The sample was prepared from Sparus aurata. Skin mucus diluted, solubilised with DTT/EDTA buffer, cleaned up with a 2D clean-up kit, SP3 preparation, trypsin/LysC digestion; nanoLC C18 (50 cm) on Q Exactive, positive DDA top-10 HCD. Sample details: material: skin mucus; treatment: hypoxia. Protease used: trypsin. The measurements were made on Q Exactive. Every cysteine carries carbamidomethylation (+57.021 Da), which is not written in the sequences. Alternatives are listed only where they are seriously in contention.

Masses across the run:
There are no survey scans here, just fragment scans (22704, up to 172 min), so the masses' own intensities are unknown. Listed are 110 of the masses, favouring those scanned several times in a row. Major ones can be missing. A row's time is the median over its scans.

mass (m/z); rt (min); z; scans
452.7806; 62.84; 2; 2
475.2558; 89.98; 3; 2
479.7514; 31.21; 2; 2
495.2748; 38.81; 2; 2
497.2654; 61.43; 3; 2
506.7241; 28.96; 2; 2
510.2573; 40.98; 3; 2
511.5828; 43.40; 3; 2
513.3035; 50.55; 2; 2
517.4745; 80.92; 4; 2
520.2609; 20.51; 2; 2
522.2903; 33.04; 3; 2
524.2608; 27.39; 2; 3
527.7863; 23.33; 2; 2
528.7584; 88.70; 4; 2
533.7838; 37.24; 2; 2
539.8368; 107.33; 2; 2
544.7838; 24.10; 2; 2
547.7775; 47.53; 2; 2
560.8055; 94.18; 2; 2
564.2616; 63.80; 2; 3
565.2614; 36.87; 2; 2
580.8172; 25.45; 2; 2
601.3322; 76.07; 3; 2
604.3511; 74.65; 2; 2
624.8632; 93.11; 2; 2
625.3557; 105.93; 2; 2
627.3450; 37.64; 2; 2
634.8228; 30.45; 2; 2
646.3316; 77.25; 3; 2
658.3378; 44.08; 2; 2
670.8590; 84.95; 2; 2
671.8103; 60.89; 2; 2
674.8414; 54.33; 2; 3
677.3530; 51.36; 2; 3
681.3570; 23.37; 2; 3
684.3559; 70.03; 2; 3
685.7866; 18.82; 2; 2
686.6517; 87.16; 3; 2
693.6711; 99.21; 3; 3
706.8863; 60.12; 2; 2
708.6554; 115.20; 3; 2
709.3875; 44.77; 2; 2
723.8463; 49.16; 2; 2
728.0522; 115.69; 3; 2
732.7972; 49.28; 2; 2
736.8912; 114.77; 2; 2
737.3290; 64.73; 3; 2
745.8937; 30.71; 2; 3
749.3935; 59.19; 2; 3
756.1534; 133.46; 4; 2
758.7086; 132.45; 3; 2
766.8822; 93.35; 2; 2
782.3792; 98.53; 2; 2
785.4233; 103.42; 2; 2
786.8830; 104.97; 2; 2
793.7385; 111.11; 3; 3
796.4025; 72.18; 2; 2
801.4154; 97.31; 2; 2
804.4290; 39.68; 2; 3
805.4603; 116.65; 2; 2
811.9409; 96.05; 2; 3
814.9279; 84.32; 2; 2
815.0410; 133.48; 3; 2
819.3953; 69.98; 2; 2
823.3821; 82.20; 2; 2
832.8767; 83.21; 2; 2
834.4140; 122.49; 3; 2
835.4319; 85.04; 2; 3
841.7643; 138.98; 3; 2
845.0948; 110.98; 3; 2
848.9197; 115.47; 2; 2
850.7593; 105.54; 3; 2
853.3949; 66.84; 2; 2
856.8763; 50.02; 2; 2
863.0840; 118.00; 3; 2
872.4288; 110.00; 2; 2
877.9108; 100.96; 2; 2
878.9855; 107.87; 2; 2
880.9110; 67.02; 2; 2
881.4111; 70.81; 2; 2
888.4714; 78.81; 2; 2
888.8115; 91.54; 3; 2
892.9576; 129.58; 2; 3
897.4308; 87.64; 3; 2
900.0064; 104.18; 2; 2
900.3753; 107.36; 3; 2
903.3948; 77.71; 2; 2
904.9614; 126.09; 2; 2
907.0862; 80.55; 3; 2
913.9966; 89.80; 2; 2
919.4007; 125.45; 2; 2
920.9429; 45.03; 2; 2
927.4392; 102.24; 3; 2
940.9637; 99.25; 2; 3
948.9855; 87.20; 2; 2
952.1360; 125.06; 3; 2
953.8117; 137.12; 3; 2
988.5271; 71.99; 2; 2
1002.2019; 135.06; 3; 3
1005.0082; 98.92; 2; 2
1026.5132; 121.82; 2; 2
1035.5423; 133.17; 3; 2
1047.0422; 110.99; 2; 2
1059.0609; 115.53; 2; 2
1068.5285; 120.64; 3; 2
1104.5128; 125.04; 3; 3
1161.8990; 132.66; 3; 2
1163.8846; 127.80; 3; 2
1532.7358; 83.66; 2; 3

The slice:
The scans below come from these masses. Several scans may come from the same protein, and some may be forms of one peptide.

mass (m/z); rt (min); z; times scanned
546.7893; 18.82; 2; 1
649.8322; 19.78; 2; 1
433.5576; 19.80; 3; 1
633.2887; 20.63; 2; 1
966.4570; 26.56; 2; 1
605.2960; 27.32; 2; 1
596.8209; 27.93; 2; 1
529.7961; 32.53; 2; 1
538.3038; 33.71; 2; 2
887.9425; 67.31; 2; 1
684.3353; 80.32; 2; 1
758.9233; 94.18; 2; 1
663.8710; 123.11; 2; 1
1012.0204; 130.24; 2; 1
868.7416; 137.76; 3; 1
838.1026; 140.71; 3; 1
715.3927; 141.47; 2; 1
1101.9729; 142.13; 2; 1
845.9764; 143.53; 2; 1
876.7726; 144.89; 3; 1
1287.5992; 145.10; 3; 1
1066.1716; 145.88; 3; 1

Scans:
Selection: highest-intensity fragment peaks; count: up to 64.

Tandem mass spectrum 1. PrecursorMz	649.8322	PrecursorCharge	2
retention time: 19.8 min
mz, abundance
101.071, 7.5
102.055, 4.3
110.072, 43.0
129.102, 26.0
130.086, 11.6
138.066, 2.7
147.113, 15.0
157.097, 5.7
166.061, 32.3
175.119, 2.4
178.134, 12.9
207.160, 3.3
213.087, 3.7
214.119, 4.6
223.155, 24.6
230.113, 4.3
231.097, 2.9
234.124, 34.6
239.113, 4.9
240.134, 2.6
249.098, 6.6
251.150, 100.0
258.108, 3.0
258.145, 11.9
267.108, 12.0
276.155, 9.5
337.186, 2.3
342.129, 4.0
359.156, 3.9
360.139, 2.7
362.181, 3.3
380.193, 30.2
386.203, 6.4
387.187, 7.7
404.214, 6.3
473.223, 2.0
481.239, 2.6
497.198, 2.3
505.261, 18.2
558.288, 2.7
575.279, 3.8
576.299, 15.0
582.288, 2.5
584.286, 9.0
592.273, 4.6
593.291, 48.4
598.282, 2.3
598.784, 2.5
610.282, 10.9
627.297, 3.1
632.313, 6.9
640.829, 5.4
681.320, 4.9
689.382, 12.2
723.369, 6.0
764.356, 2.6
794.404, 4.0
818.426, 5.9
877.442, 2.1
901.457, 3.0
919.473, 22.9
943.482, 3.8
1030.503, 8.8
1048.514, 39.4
Peak identities:
- y1, 147.11
- y2, 276.16
- y3, 404.21
- y4, 505.26
- y5, 576.30
- y6, 689.38
- y7, 818.43
- y8, 919.47
- y9, 1048.51
- y10++, 593.29
- b2, 251.15
- b3, 380.19
- b4, 481.24
- b5, 610.28
- b6, 723.37
- b7, 794.40
- y1-H2O, 129.10
- y1-NH3, 130.09
- y2-H2O, 258.15
- y3-H2O, 386.20
- y3-NH3, 387.19
- y5-H2O, 558.29
- y8-H2O, 901.46
- y9-H2O, 1030.50
- y10-H2O++, 584.29
- b5-H2O, 592.27
- b8-H2O, 877.44
- a2, 223.16
- a5, 582.29
- parent-H2O++, 640.83
- internal ET-H2O, 213.09
- internal TQ, 230.11
- internal ET, 231.10
- internal HE-CO, 239.11
- internal HE-H2O, 249.10
- internal QE, 258.11
- internal HE, 267.11
- internal ETE-H2O, 342.13
- internal TQE, 359.16
- internal ETE, 360.14
- internal ETEI, 473.22
- internal HETE, 497.20
- immonium Q, 101.07
- immonium E, 102.06
- immonium H, 110.07
Likeliest peptide: LHETEIATQEK (prob. 0.99)
From: Plectin b (LOC115567390, A0A671WSJ2)

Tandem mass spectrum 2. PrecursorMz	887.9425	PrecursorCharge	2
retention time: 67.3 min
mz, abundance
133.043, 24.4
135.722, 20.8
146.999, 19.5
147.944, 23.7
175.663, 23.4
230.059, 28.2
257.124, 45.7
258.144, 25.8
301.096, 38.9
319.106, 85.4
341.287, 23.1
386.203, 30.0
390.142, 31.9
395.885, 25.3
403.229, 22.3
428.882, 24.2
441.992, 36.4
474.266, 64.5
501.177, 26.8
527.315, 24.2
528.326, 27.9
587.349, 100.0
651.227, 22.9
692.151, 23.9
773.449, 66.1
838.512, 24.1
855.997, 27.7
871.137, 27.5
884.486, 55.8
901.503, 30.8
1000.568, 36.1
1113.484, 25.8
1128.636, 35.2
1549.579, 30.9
Peak identities:
- y3, 403.23
- y4, 474.27
- y5, 587.35
- y7, 773.45
- y8, 901.50
- y9, 1000.57
- y10, 1128.64
- b3, 319.11
- b4, 390.14
- y2-NH3, 258.14
- y3-NH3, 386.20
- y8-NH3, 884.49
- b2-H2O, 230.06
- b3-H2O, 301.10
- b5-H2O, 501.18
- a1, 133.04
- internal QQ, 257.12
Likeliest peptide: CSAAEQQVQSVLAQQK (prob. 0.99)
From: Plectin b (LOC115567390, A0A671WSJ2)

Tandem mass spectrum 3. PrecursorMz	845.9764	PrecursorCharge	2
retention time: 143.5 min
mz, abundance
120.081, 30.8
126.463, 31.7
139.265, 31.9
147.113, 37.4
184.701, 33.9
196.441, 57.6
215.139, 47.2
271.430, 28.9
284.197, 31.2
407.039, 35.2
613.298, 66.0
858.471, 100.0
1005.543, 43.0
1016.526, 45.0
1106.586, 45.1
Peak identities:
- y1, 147.11
- y8, 858.47
- y9, 1005.54
- y10, 1106.59
- b3, 284.20
- internal IT, 215.14
- internal PGMVLD, 613.30
- immonium F, 120.08
Likeliest peptide: GLITSLTFPGMVLDVK (prob. 0.90)
From: Uncharacterized LOC115578787 (LOC115578787, A0A671VS94)

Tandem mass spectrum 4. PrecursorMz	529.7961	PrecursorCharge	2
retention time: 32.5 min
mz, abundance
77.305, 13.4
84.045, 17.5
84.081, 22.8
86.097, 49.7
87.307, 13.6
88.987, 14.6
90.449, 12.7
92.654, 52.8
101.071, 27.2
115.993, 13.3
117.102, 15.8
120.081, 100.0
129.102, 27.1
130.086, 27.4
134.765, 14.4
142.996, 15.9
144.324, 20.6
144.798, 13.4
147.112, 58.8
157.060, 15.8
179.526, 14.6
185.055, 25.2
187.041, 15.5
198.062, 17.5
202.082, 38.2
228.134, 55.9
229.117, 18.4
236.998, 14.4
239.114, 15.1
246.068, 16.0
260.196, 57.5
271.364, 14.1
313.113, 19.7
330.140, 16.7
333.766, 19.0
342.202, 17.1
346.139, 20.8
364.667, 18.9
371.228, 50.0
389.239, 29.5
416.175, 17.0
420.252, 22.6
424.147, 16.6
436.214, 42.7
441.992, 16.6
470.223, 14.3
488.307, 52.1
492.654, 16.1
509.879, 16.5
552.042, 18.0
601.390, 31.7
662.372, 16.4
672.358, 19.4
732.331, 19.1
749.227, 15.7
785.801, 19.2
Peak identities:
- y1, 147.11
- y2, 260.20
- y3, 389.24
- y4, 488.31
- y5, 601.39
- b2, 202.08
- b3, 330.14
- y1-H2O, 129.10
- y1-NH3, 130.09
- y3-H2O, 371.23
- y7-H2O++, 420.25
- b2-NH3, 185.06
- b3-NH3, 313.11
- internal IVE, 342.20
- immonium E-H2O, 84.05
- immonium K-NH3, 84.08
- immonium L/I, 86.10
- immonium Q, 101.07
Likeliest peptide: SNQQIVEIK (prob. 0.99)
From: Annexin (LOC115592787, A0A671XRZ8)

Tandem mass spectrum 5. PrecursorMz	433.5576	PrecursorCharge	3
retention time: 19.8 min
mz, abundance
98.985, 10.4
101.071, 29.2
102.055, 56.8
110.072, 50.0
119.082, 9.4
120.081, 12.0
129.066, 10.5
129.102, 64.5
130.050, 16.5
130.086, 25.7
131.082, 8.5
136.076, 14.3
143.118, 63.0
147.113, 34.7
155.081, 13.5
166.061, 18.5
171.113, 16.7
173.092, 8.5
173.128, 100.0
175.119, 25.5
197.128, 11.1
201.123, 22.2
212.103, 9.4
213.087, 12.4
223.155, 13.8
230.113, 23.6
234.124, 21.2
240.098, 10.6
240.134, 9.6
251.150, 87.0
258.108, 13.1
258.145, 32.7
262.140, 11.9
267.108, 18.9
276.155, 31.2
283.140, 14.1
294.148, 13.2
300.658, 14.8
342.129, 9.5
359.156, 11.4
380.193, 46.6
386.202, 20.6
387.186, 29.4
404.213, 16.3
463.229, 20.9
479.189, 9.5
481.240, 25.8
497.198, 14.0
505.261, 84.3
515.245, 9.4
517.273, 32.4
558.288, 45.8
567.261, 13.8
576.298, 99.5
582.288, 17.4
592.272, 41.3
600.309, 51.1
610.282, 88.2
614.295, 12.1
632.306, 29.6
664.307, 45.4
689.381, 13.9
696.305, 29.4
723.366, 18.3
The same neutral mass as scan 1, in a different charge state and at about the same time. The peaks in common include that scan's b5, b6, y1, y2, y3, y4, y5 and y6.
Peak identities:
- y1, 147.11
- y2, 276.16
- y3, 404.21
- y4, 505.26
- y5, 576.30
- y6, 689.38
- b2, 251.15
- b3, 380.19
- b4, 481.24
- b5, 610.28
- b6, 723.37
- y1-H2O, 129.10
- y1-NH3, 130.09
- y2-H2O, 258.15
- y3-H2O, 386.20
- y3-NH3, 387.19
- y5-H2O, 558.29
- b4-H2O, 463.23
- b5-H2O, 592.27
- a2, 223.16
- a5, 582.29
- internal AT-H2O, 155.08
- internal AT, 173.09
- internal TQ-H2O, 212.10
- internal TQ, 230.11
- internal QE-H2O, 240.10
- internal QE, 258.11
- internal HE, 267.11
- internal TQE, 359.16
- internal HETE, 497.20
- immonium Q, 101.07
- immonium E, 102.06
- immonium H, 110.07
Likeliest peptide: LHETEIATQEK (prob. 0.99)
From: Plectin b (LOC115567390, A0A671WSJ2)

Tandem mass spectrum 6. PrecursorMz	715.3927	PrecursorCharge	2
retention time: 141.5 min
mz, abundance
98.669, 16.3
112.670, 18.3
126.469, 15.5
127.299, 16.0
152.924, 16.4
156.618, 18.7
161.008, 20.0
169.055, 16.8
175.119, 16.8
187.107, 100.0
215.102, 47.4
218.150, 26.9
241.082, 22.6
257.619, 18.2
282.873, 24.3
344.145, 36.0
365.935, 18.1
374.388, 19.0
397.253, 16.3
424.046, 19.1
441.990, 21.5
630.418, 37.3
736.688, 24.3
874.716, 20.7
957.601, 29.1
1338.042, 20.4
Peak identities:
- y2, 218.15
- y6, 630.42
- y9, 957.60
- b2, 215.10
- b3, 344.15
- a2, 187.11
Likeliest peptide: DVEEDVIISVLAK (prob. 0.90)
From: Annexin (LOC115592787, A0A671XRZ8)

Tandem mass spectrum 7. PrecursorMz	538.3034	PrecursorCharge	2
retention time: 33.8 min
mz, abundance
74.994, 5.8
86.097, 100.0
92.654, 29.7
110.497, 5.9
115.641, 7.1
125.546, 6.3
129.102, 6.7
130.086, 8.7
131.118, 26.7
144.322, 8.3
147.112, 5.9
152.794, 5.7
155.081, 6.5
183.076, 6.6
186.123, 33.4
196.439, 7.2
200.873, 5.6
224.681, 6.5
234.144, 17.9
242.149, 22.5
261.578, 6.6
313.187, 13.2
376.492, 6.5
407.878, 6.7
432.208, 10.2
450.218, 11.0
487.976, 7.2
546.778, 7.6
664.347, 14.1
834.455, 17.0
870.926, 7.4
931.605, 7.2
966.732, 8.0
Peak identities:
- y1, 147.11
- y2, 234.14
- y4, 450.22
- y6, 664.35
- y8, 834.46
- b2, 242.15
- b3, 313.19
- y1-H2O, 129.10
- y1-NH3, 130.09
- y4-H2O, 432.21
- immonium L/I, 86.10
Likeliest peptide: IQAVTITDSK (prob. 0.99)
From: Plectin b (LOC115567390, A0A671WSJ2)

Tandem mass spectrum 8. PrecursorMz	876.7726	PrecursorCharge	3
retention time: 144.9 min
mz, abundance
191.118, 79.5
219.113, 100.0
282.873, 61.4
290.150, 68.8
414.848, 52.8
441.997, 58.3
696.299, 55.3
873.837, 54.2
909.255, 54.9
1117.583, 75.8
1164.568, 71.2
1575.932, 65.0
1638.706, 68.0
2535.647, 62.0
Peak identities:
- y10, 1117.58
- b2, 219.11
- b3, 290.15
- a2, 191.12
Likeliest peptide: AFAFVTFADDQVAQGLCGEDLIIK (prob. 0.60); alternatively other (prob. 0.40)
From: TAR DNA-binding protein 43 (TARDBP, A0A671WC67), if the peptide is right

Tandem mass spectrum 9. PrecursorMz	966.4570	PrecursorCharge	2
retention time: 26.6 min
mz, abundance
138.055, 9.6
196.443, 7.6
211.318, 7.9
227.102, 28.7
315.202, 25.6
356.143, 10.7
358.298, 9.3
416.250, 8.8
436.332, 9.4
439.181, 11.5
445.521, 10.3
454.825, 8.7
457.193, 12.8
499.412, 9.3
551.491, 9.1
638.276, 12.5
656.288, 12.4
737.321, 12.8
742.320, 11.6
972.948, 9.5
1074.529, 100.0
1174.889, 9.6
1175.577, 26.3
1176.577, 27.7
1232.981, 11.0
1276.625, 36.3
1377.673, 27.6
Peak identities:
- y3, 315.20
- y4, 416.25
- y10, 1074.53
- y11, 1175.58
- y12, 1276.63
- y13, 1377.67
- b7, 656.29
- b7-H2O, 638.28
- internal PE, 227.10
- internal PEE, 356.14
- internal PEET, 457.19
- y11 isotope, 1176.58
Likeliest peptide: AAGPEETTTPETETTTPAK (prob. 0.90)
From: Ribosomal RNA processing protein 1 homolog B-like (LOC115588430, A0A671XTA2)

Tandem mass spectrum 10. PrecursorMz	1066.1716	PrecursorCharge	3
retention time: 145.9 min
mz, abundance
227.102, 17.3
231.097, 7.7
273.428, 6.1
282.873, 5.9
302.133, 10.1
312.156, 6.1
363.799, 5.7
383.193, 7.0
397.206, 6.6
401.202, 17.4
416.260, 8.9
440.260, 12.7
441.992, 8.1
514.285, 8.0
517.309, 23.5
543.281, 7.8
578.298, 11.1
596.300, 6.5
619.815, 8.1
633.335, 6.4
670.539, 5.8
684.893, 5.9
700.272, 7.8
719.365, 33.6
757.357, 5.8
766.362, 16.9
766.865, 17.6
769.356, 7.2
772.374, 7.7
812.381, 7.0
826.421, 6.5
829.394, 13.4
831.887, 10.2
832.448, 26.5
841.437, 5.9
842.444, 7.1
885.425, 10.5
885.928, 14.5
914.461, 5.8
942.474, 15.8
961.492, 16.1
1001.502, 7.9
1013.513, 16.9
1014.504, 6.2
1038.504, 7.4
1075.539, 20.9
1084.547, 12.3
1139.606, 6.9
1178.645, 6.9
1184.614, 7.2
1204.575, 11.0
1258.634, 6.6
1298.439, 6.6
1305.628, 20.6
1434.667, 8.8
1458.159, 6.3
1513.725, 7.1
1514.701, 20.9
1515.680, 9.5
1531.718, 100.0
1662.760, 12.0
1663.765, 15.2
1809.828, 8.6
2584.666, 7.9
Peak identities:
- y3, 416.26
- y4, 517.31
- y6, 719.37
- y7, 832.45
- y8, 961.49
- y9, 1075.54
- y10, 1204.58
- y11, 1305.63
- y12, 1434.67
- y13, 1531.72
- y13++, 766.36
- y14, 1662.76
- y14++, 831.89
- y15, 1809.83
- b4, 401.20
- b5, 514.29
- b7, 772.37
- b8, 829.39
- b9, 942.47
- b10, 1013.51
- b11, 1084.55
- y13-H2O, 1513.73
- y13-NH3, 1514.70
- y13-H2O++, 757.36
- b3-H2O, 312.16
- b4-H2O, 383.19
- internal PE, 227.10
- internal TE, 231.10
- internal TEA, 302.13
- internal PETENE, 700.27
- y13++ isotope, 766.87
- y14 isotope, 1663.77
Likeliest peptide: VTEAIEEGIAAATMFMPETENELSDTQLR (prob. 0.99)
From: 5'-nucleotidase, cytosolic IB b (LOC115574610, A0A671Y2P5)

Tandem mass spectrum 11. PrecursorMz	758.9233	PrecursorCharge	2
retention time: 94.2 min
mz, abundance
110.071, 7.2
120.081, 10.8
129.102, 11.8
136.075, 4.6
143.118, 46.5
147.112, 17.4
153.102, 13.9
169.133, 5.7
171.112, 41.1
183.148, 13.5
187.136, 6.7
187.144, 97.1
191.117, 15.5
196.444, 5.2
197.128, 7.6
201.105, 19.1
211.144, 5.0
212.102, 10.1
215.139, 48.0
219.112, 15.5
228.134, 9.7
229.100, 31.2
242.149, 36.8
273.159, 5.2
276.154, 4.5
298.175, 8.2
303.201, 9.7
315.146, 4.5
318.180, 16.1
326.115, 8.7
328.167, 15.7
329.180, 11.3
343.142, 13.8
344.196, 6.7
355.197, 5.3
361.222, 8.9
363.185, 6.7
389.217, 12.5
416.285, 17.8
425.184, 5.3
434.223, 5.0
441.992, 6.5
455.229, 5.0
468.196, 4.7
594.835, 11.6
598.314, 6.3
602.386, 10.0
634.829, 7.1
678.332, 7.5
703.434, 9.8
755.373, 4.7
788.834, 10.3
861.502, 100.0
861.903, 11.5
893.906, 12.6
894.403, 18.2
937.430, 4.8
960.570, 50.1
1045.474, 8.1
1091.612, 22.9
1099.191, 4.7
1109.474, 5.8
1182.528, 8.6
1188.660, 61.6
Peak identities:
- y1, 147.11
- y3, 303.20
- y4, 416.29
- y6, 602.39
- y7, 703.43
- y9, 861.50
- y10, 960.57
- y11, 1091.61
- y12, 1188.66
- y12++, 594.84
- b2, 215.14
- b3, 329.18
- y1-H2O, 129.10
- b2-H2O, 197.13
- a2, 187.14
- internal LG-CO, 143.12
- internal LG, 171.11
- internal PM-CO, 201.11
- internal NP, 212.10
- internal LN, 228.13
- internal PM, 229.10
- internal PMV, 328.17
- internal NPM, 343.14
Likeliest peptide: TLNPMVTGTSVLGVK (prob. 0.99)
From: Proteasome subunit beta type-4 (N3, A0A024CHG3)

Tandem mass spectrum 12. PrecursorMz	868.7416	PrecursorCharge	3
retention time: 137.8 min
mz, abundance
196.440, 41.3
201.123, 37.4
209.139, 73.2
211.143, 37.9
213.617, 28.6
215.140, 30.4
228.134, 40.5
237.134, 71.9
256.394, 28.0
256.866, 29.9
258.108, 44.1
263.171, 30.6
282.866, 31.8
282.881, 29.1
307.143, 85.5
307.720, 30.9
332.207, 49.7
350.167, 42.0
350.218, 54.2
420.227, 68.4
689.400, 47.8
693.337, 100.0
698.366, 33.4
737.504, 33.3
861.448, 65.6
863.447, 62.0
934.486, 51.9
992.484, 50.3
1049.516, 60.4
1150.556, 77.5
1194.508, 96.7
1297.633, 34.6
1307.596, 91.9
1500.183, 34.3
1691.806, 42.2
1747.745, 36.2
Peak identities:
- y2, 307.14
- y3, 420.23
- y6, 689.40
- y8, 861.45
- y9, 992.48
- y10, 1049.52
- y11, 1150.56
- y12, 1297.63
- b2, 237.13
- b3, 350.22
- b6, 693.34
- b11, 1194.51
- b12, 1307.60
- b3-H2O, 332.21
- a2, 209.14
- internal LP, 211.14
Likeliest peptide: HVLPMDPSSDDLFTGMGDGIVLCK (prob. 0.99)
From: Lymphocyte cytosolic protein 1 (L-plastin) (LCP1, A0A671TQQ4)

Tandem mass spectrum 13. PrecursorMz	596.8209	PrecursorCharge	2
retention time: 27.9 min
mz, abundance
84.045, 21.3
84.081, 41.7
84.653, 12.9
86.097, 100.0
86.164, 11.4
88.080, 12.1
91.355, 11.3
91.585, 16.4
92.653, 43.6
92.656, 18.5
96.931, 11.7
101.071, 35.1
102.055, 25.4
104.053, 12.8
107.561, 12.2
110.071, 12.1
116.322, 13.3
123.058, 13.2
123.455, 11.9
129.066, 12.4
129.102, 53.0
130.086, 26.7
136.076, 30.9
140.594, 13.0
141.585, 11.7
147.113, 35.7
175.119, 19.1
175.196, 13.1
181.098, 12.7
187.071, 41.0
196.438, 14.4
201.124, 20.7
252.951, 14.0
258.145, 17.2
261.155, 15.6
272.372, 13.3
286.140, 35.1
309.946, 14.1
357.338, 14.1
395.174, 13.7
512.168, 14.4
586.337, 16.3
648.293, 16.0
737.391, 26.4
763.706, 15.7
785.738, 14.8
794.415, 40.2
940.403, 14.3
Peak identities:
- y1, 147.11
- y2, 261.16
- y6, 737.39
- y7, 794.42
- b2, 187.07
- b3, 286.14
- y1-H2O, 129.10
- y1-NH3, 130.09
- a1, 102.06
- a3, 258.15
- immonium E-H2O, 84.05
- immonium K-NH3, 84.08
- immonium L/I, 86.10
- immonium H, 110.07
Likeliest peptide: EGVIGPELHNK (prob. 0.98)
From: Plectin b (LOC115567390, A0A671WSJ2)

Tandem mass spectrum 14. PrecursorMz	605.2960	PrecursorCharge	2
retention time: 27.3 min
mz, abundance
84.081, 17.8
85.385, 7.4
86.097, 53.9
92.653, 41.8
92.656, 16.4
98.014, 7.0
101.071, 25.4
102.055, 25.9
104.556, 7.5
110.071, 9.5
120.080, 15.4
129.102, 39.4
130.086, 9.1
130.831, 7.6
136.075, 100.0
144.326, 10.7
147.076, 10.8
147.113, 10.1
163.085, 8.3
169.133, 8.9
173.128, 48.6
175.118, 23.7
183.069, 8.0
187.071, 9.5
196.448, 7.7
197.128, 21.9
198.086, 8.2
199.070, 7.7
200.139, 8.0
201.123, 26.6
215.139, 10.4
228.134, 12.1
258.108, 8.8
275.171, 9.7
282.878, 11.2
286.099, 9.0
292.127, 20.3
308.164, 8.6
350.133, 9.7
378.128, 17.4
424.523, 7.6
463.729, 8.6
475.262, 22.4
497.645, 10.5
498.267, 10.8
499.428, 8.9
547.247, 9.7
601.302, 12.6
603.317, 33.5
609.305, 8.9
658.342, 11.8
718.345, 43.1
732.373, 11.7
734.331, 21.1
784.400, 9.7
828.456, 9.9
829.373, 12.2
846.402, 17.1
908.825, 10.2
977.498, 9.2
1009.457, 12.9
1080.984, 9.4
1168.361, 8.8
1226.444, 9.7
Peak identities:
- y1, 175.12
- y5, 475.26
- y6, 603.32
- y7, 718.35
- y8, 846.40
- y9, 1009.46
- b2, 201.12
- y8-NH3, 829.37
- a2, 173.13
- immonium L/I, 86.10
- immonium Q, 101.07
- immonium Y, 136.08
Likeliest peptide: SLYQDQGGVSR (prob. 0.99)
From: Formin like 1 (FMNL1, A0A671Y8J1)

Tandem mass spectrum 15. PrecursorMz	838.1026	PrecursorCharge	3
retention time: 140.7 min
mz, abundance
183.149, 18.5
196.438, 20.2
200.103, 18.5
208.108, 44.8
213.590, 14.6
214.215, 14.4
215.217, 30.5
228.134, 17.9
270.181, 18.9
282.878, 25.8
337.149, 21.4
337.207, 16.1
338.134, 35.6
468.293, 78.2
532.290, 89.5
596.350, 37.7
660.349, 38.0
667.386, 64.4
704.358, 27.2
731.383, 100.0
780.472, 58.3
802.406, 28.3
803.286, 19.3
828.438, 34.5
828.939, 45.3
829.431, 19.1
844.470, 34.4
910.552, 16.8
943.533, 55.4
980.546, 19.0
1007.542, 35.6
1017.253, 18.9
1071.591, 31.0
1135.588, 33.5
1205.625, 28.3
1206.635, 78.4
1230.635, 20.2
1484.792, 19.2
Peak identities:
- y4, 532.29
- y5, 660.35
- y6, 731.38
- y7, 844.47
- y8, 1007.54
- y10, 1135.59
- b3, 270.18
- b7, 704.36
- b13, 1230.64
- y4-CH4SO, 468.29
- y5-CH4SO, 596.35
- y6-CH4SO, 667.39
- y7-CH4SO, 780.47
- y8-CH4SO, 943.53
- y10-CH4SO, 1071.59
- internal GVA, 228.13
Likeliest peptide: LGVAYEAPTVATGFGAYLAQPLM[+15.9949]R (prob. 0.90)
From: Proteasome subunit beta type-4 (N3, A0A024CHG3)

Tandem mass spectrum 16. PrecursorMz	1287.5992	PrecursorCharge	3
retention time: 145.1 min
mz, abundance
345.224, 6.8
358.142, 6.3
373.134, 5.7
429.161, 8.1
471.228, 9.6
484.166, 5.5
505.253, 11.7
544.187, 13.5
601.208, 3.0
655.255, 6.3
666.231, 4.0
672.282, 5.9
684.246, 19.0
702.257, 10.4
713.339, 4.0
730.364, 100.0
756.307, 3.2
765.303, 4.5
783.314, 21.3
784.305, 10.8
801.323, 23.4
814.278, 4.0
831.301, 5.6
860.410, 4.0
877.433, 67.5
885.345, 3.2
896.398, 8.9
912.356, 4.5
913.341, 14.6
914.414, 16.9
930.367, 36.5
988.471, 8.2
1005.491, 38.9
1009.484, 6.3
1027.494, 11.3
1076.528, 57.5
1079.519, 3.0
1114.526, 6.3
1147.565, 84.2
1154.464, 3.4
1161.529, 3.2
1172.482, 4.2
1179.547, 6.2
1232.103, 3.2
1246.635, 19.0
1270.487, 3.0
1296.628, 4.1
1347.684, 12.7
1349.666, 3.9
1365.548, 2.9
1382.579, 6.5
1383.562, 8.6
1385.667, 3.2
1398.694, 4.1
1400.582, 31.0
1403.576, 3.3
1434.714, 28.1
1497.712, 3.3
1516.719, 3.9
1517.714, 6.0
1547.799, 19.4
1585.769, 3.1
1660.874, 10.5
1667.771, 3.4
Peak identities:
- y3, 345.22
- y4, 505.25
- y7, 730.36
- y8, 877.43
- y9, 1005.49
- y10, 1076.53
- y11, 1147.57
- y12, 1246.64
- y13, 1347.68
- y14, 1434.71
- y15, 1547.80
- y16, 1660.87
- b6, 672.28
- b7, 801.32
- b8, 930.37
- b12, 1400.58
- y7-NH3, 713.34
- y8-NH3, 860.41
- y9-NH3, 988.47
- b6-NH3, 655.26
- b7-H2O, 783.31
- b8-H2O, 912.36
- b8-NH3, 913.34
- b12-H2O, 1382.58
- b12-NH3, 1383.56
- internal EPM, 358.14
- internal EEN, 373.13
- internal PSED, 429.16
- internal PMEI, 471.23
- internal PSEDD, 544.19
- internal PSEDDG, 601.21
Likeliest peptide: VAEEENEEPMEIPSEDDGTVLLSTVAAQFPGACGLR (prob. 0.90)
From: TAR DNA-binding protein 43 (TARDBP, A0A671WC67)

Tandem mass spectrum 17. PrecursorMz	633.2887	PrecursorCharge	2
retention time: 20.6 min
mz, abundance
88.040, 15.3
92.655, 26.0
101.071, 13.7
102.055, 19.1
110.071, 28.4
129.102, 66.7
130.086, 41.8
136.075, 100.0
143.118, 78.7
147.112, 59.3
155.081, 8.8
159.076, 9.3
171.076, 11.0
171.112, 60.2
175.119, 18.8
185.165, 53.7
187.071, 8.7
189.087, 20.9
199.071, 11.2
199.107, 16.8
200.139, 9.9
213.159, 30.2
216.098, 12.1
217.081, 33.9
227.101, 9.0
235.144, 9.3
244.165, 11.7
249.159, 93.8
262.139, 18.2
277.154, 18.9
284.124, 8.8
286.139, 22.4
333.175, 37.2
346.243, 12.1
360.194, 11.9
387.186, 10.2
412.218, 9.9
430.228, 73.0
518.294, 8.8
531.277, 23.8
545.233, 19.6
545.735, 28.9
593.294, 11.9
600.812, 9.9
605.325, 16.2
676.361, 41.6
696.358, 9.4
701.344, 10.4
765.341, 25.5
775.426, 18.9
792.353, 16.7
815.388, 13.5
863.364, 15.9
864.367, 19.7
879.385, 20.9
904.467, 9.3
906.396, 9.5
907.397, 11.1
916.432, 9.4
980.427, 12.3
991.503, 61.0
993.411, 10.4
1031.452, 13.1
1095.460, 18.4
Peak identities:
- y1, 147.11
- y2, 262.14
- y3, 333.18
- y5, 593.29
- y7, 765.34
- y8, 879.39
- y9, 980.43
- y10, 1095.46
- b2, 171.11
- b3, 286.14
- b4, 387.19
- y1-H2O, 129.10
- y1-NH3, 130.09
- y7-CH4SO, 701.34
- y8-CH4SO, 815.39
- y9-CH4SO, 916.43
- a2, 143.12
- immonium D, 88.04
Likeliest peptide: VADTNGDM[+15.9949]IADK (prob. 0.99)
From: Calumenin a (CALU, A0A671UDV4)

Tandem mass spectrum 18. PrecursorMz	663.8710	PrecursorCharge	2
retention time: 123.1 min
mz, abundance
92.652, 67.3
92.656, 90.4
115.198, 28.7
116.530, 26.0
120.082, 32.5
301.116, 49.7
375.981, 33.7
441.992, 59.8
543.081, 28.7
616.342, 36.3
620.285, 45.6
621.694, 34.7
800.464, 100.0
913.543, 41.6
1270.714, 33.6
Peak identities:
- y6, 616.34
- y8, 800.46
- y9, 913.54
- b3, 301.12
Likeliest peptide: EGNLLALAVEAAR (prob. 0.90)
From: Methylmalonyl-CoA mutase, mitochondrial (MMUT, A0A671UGK9)

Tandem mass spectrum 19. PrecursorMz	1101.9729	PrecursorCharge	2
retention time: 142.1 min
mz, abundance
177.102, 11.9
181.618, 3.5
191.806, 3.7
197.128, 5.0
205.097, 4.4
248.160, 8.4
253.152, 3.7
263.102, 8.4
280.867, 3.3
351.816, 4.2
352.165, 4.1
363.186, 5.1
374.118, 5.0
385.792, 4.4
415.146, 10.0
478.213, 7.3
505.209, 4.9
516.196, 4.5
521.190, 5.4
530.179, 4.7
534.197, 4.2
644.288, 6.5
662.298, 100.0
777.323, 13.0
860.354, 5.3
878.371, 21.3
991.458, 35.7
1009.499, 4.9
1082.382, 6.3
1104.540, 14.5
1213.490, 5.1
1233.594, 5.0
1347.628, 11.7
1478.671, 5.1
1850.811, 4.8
Peak identities:
- y2, 248.16
- y3, 363.19
- y4, 478.21
- y6, 662.30
- y7, 777.32
- y8, 878.37
- y9, 991.46
- y10, 1104.54
- y11, 1233.59
- y12, 1347.63
- y13, 1478.67
- b2, 205.10
- b3, 352.17
- y6-H2O, 644.29
- y8-H2O, 860.35
- b9-NH3, 1082.38
- a2, 177.10
- internal FD, 263.10
- internal DEE, 374.12
- internal DPSD, 415.15
- internal PSDDT, 516.20
- internal FDEE, 521.19
Likeliest peptide: GFFDEEMNEILTDPSDDTK (prob. 0.99)
From: Plectin b (LOC115567390, A0A671WSJ2)

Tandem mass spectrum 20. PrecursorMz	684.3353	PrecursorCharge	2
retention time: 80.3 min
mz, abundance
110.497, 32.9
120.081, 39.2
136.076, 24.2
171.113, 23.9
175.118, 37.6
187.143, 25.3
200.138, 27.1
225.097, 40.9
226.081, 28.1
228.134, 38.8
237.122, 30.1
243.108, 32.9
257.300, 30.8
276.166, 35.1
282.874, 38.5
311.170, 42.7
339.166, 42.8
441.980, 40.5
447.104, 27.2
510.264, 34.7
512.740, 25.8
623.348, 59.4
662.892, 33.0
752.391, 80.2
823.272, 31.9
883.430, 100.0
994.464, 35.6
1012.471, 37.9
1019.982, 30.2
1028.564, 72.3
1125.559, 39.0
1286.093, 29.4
Peak identities:
- y1, 175.12
- y4, 510.26
- y5, 623.35
- y6, 752.39
- y7, 883.43
- y8, 1012.47
- y9, 1125.56
- b2, 243.11
- y8-H2O, 994.46
- b2-H2O, 225.10
- b2-NH3, 226.08
- b3-NH3, 339.17
- internal NL-CO, 200.14
- internal NL, 228.13
- immonium Y, 136.08
Likeliest peptide: QNLEMEIATYR (prob. 0.99)
From: Si:ch211-243g18.2 (si:ch211-243g18.2, A0A671XZM5)

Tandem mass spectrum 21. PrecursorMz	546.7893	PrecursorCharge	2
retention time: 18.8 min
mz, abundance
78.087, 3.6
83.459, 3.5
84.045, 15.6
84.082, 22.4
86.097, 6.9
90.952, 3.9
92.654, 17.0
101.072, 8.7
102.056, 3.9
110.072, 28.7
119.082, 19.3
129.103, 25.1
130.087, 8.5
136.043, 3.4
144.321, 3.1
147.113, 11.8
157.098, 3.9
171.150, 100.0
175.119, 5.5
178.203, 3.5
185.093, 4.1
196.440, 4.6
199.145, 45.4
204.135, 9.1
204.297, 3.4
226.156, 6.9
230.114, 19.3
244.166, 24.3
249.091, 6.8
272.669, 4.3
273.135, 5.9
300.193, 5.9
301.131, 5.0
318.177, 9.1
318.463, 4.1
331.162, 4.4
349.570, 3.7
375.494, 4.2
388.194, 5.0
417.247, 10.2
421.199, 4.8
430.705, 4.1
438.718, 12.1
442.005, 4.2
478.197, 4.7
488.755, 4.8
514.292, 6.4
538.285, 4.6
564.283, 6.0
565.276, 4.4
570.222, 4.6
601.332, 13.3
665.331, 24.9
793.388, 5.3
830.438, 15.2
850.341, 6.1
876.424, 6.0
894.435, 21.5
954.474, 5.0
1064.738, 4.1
Peak identities:
- y1, 147.11
- y2, 204.14
- y3, 318.18
- y4, 417.25
- y5, 564.28
- y6, 665.33
- y7, 793.39
- y8, 894.44
- b2, 199.15
- b3, 300.19
- y1-H2O, 129.10
- y1-NH3, 130.09
- y6-CH4SO, 601.33
- y7-H2O++, 388.19
- y8-CH4SO, 830.44
- y8-H2O, 876.42
- y8-H2O++, 438.72
- a2, 171.15
- internal TQ, 230.11
- internal TM[+15.9949], 249.09
- internal TQT, 331.16
- internal TQTM[+15.9949], 478.20
- immonium Q-NH3, 84.05
- immonium K-NH3, 84.08
- immonium Q, 101.07
Likeliest peptide: VVTQTM[+15.9949]VNGK (prob. 0.99)
From: Si:ch211-243g18.2 (si:ch211-243g18.2, A0A671XZM5)

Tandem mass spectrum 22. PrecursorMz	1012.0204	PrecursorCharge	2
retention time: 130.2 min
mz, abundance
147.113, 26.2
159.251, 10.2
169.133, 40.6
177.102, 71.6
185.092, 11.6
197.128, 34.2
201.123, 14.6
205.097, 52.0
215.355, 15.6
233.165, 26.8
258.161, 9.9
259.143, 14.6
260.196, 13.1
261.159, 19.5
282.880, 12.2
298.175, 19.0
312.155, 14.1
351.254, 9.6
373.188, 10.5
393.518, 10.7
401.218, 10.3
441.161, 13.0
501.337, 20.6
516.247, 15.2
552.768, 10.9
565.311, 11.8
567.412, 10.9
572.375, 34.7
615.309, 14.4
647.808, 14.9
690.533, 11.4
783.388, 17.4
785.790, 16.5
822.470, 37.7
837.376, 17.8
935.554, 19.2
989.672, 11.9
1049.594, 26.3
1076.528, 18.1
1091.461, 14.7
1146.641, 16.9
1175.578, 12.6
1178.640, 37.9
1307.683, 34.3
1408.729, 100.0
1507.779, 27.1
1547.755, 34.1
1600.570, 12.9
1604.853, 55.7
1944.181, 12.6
Peak identities:
- y1, 147.11
- y2, 260.20
- y4, 501.34
- y5, 572.38
- y7, 822.47
- y8, 935.55
- y9, 1049.59
- y10, 1178.64
- y11, 1307.68
- y12, 1408.73
- y14, 1604.85
- b2, 205.10
- b5, 516.25
- b6, 615.31
- a2, 177.10
- internal PV-CO, 169.13
- internal PV, 197.13
- internal VT, 201.12
- internal PVT, 298.18
- internal VDP, 312.16
Likeliest peptide: GFVDPVTEENLSYAQLLK (prob. 0.99)
From: Plectin b (LOC115567390, A0A671WSJ2)

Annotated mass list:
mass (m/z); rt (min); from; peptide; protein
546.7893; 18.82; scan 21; VVTQTM[+15.9949]VNGK; si:ch211-243g18.2
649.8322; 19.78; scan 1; LHETEIATQEK; Plectin b (A0A671WSJ2)
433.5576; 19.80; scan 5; LHETEIATQEK; Plectin b (A0A671WSJ2)
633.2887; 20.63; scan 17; VADTNGDM[+15.9949]IADK; CALU
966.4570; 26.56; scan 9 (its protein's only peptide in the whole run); AAGPEETTTPETETTTPAK; Ribosomal RNA processing protein 1 homolog B-like (A0A671XTA2) (rests on one peptide)
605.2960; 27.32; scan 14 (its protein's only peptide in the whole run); SLYQDQGGVSR; FMNL1 (rests on one peptide)
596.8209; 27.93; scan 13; EGVIGPELHNK; Plectin b (A0A671WSJ2)
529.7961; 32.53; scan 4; SNQQIVEIK; Annexin (A0A671XRZ8)
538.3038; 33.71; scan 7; IQAVTITDSK; Plectin b (A0A671WSJ2)
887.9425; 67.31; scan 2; CSAAEQQVQSVLAQQK; Plectin b (A0A671WSJ2)
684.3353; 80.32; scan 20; QNLEMEIATYR; si:ch211-243g18.2
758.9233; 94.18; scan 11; TLNPMVTGTSVLGVK; Proteasome subunit beta type-4 (A0A024CHG3)
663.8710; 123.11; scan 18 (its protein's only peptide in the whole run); EGNLLALAVEAAR; MMUT (rests on one peptide)
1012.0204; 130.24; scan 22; GFVDPVTEENLSYAQLLK; Plectin b (A0A671WSJ2)
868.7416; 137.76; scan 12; HVLPMDPSSDDLFTGMGDGIVLCK; LCP1
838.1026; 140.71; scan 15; LGVAYEAPTVATGFGAYLAQPLM[+15.9949]R; Proteasome subunit beta type-4 (A0A024CHG3)
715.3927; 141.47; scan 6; DVEEDVIISVLAK; Annexin (A0A671XRZ8)
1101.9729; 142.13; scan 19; GFFDEEMNEILTDPSDDTK; Plectin b (A0A671WSJ2)
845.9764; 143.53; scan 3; GLITSLTFPGMVLDVK; Uncharacterized LOC115578787 (A0A671VS94)
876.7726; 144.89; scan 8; AFAFVTFADDQVAQGLCGEDLIIK (uncertain); TARDBP, if the peptide is right
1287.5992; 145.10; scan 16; VAEEENEEPMEIPSEDDGTVLLSTVAAQFPGACGLR; TARDBP
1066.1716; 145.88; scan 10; VTEAIEEGIAAATMFMPETENELSDTQLR; 5'-nucleotidase, cytosolic IB b (A0A671Y2P5)

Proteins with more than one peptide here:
- Scans 1, 2, 5, 7, 13, 19 and 22: 6 peptides of Plectin b (LOC115567390, A0A671WSJ2). These scans cover residues 1287-1296, 2100-2115, 2462-2472, 2801-2811, 3885-3902 and 4107-4125 of its 4581 residues.
- Scans 4 and 6: 2 peptides of Annexin (LOC115592787, A0A671XRZ8). These scans cover residues 59-71 and 145-153 of its 346 residues.
- Scans 11 and 15: 2 peptides of Proteasome subunit beta type-4 (N3, A0A024CHG3). These scans cover residues 38-52 and 165-188 of its 252 residues.
- Scans 20 and 21: 2 peptides of Si:ch211-243g18.2 (si:ch211-243g18.2, A0A671XZM5). These scans cover residues 364-374 and 404-413 of its 429 residues.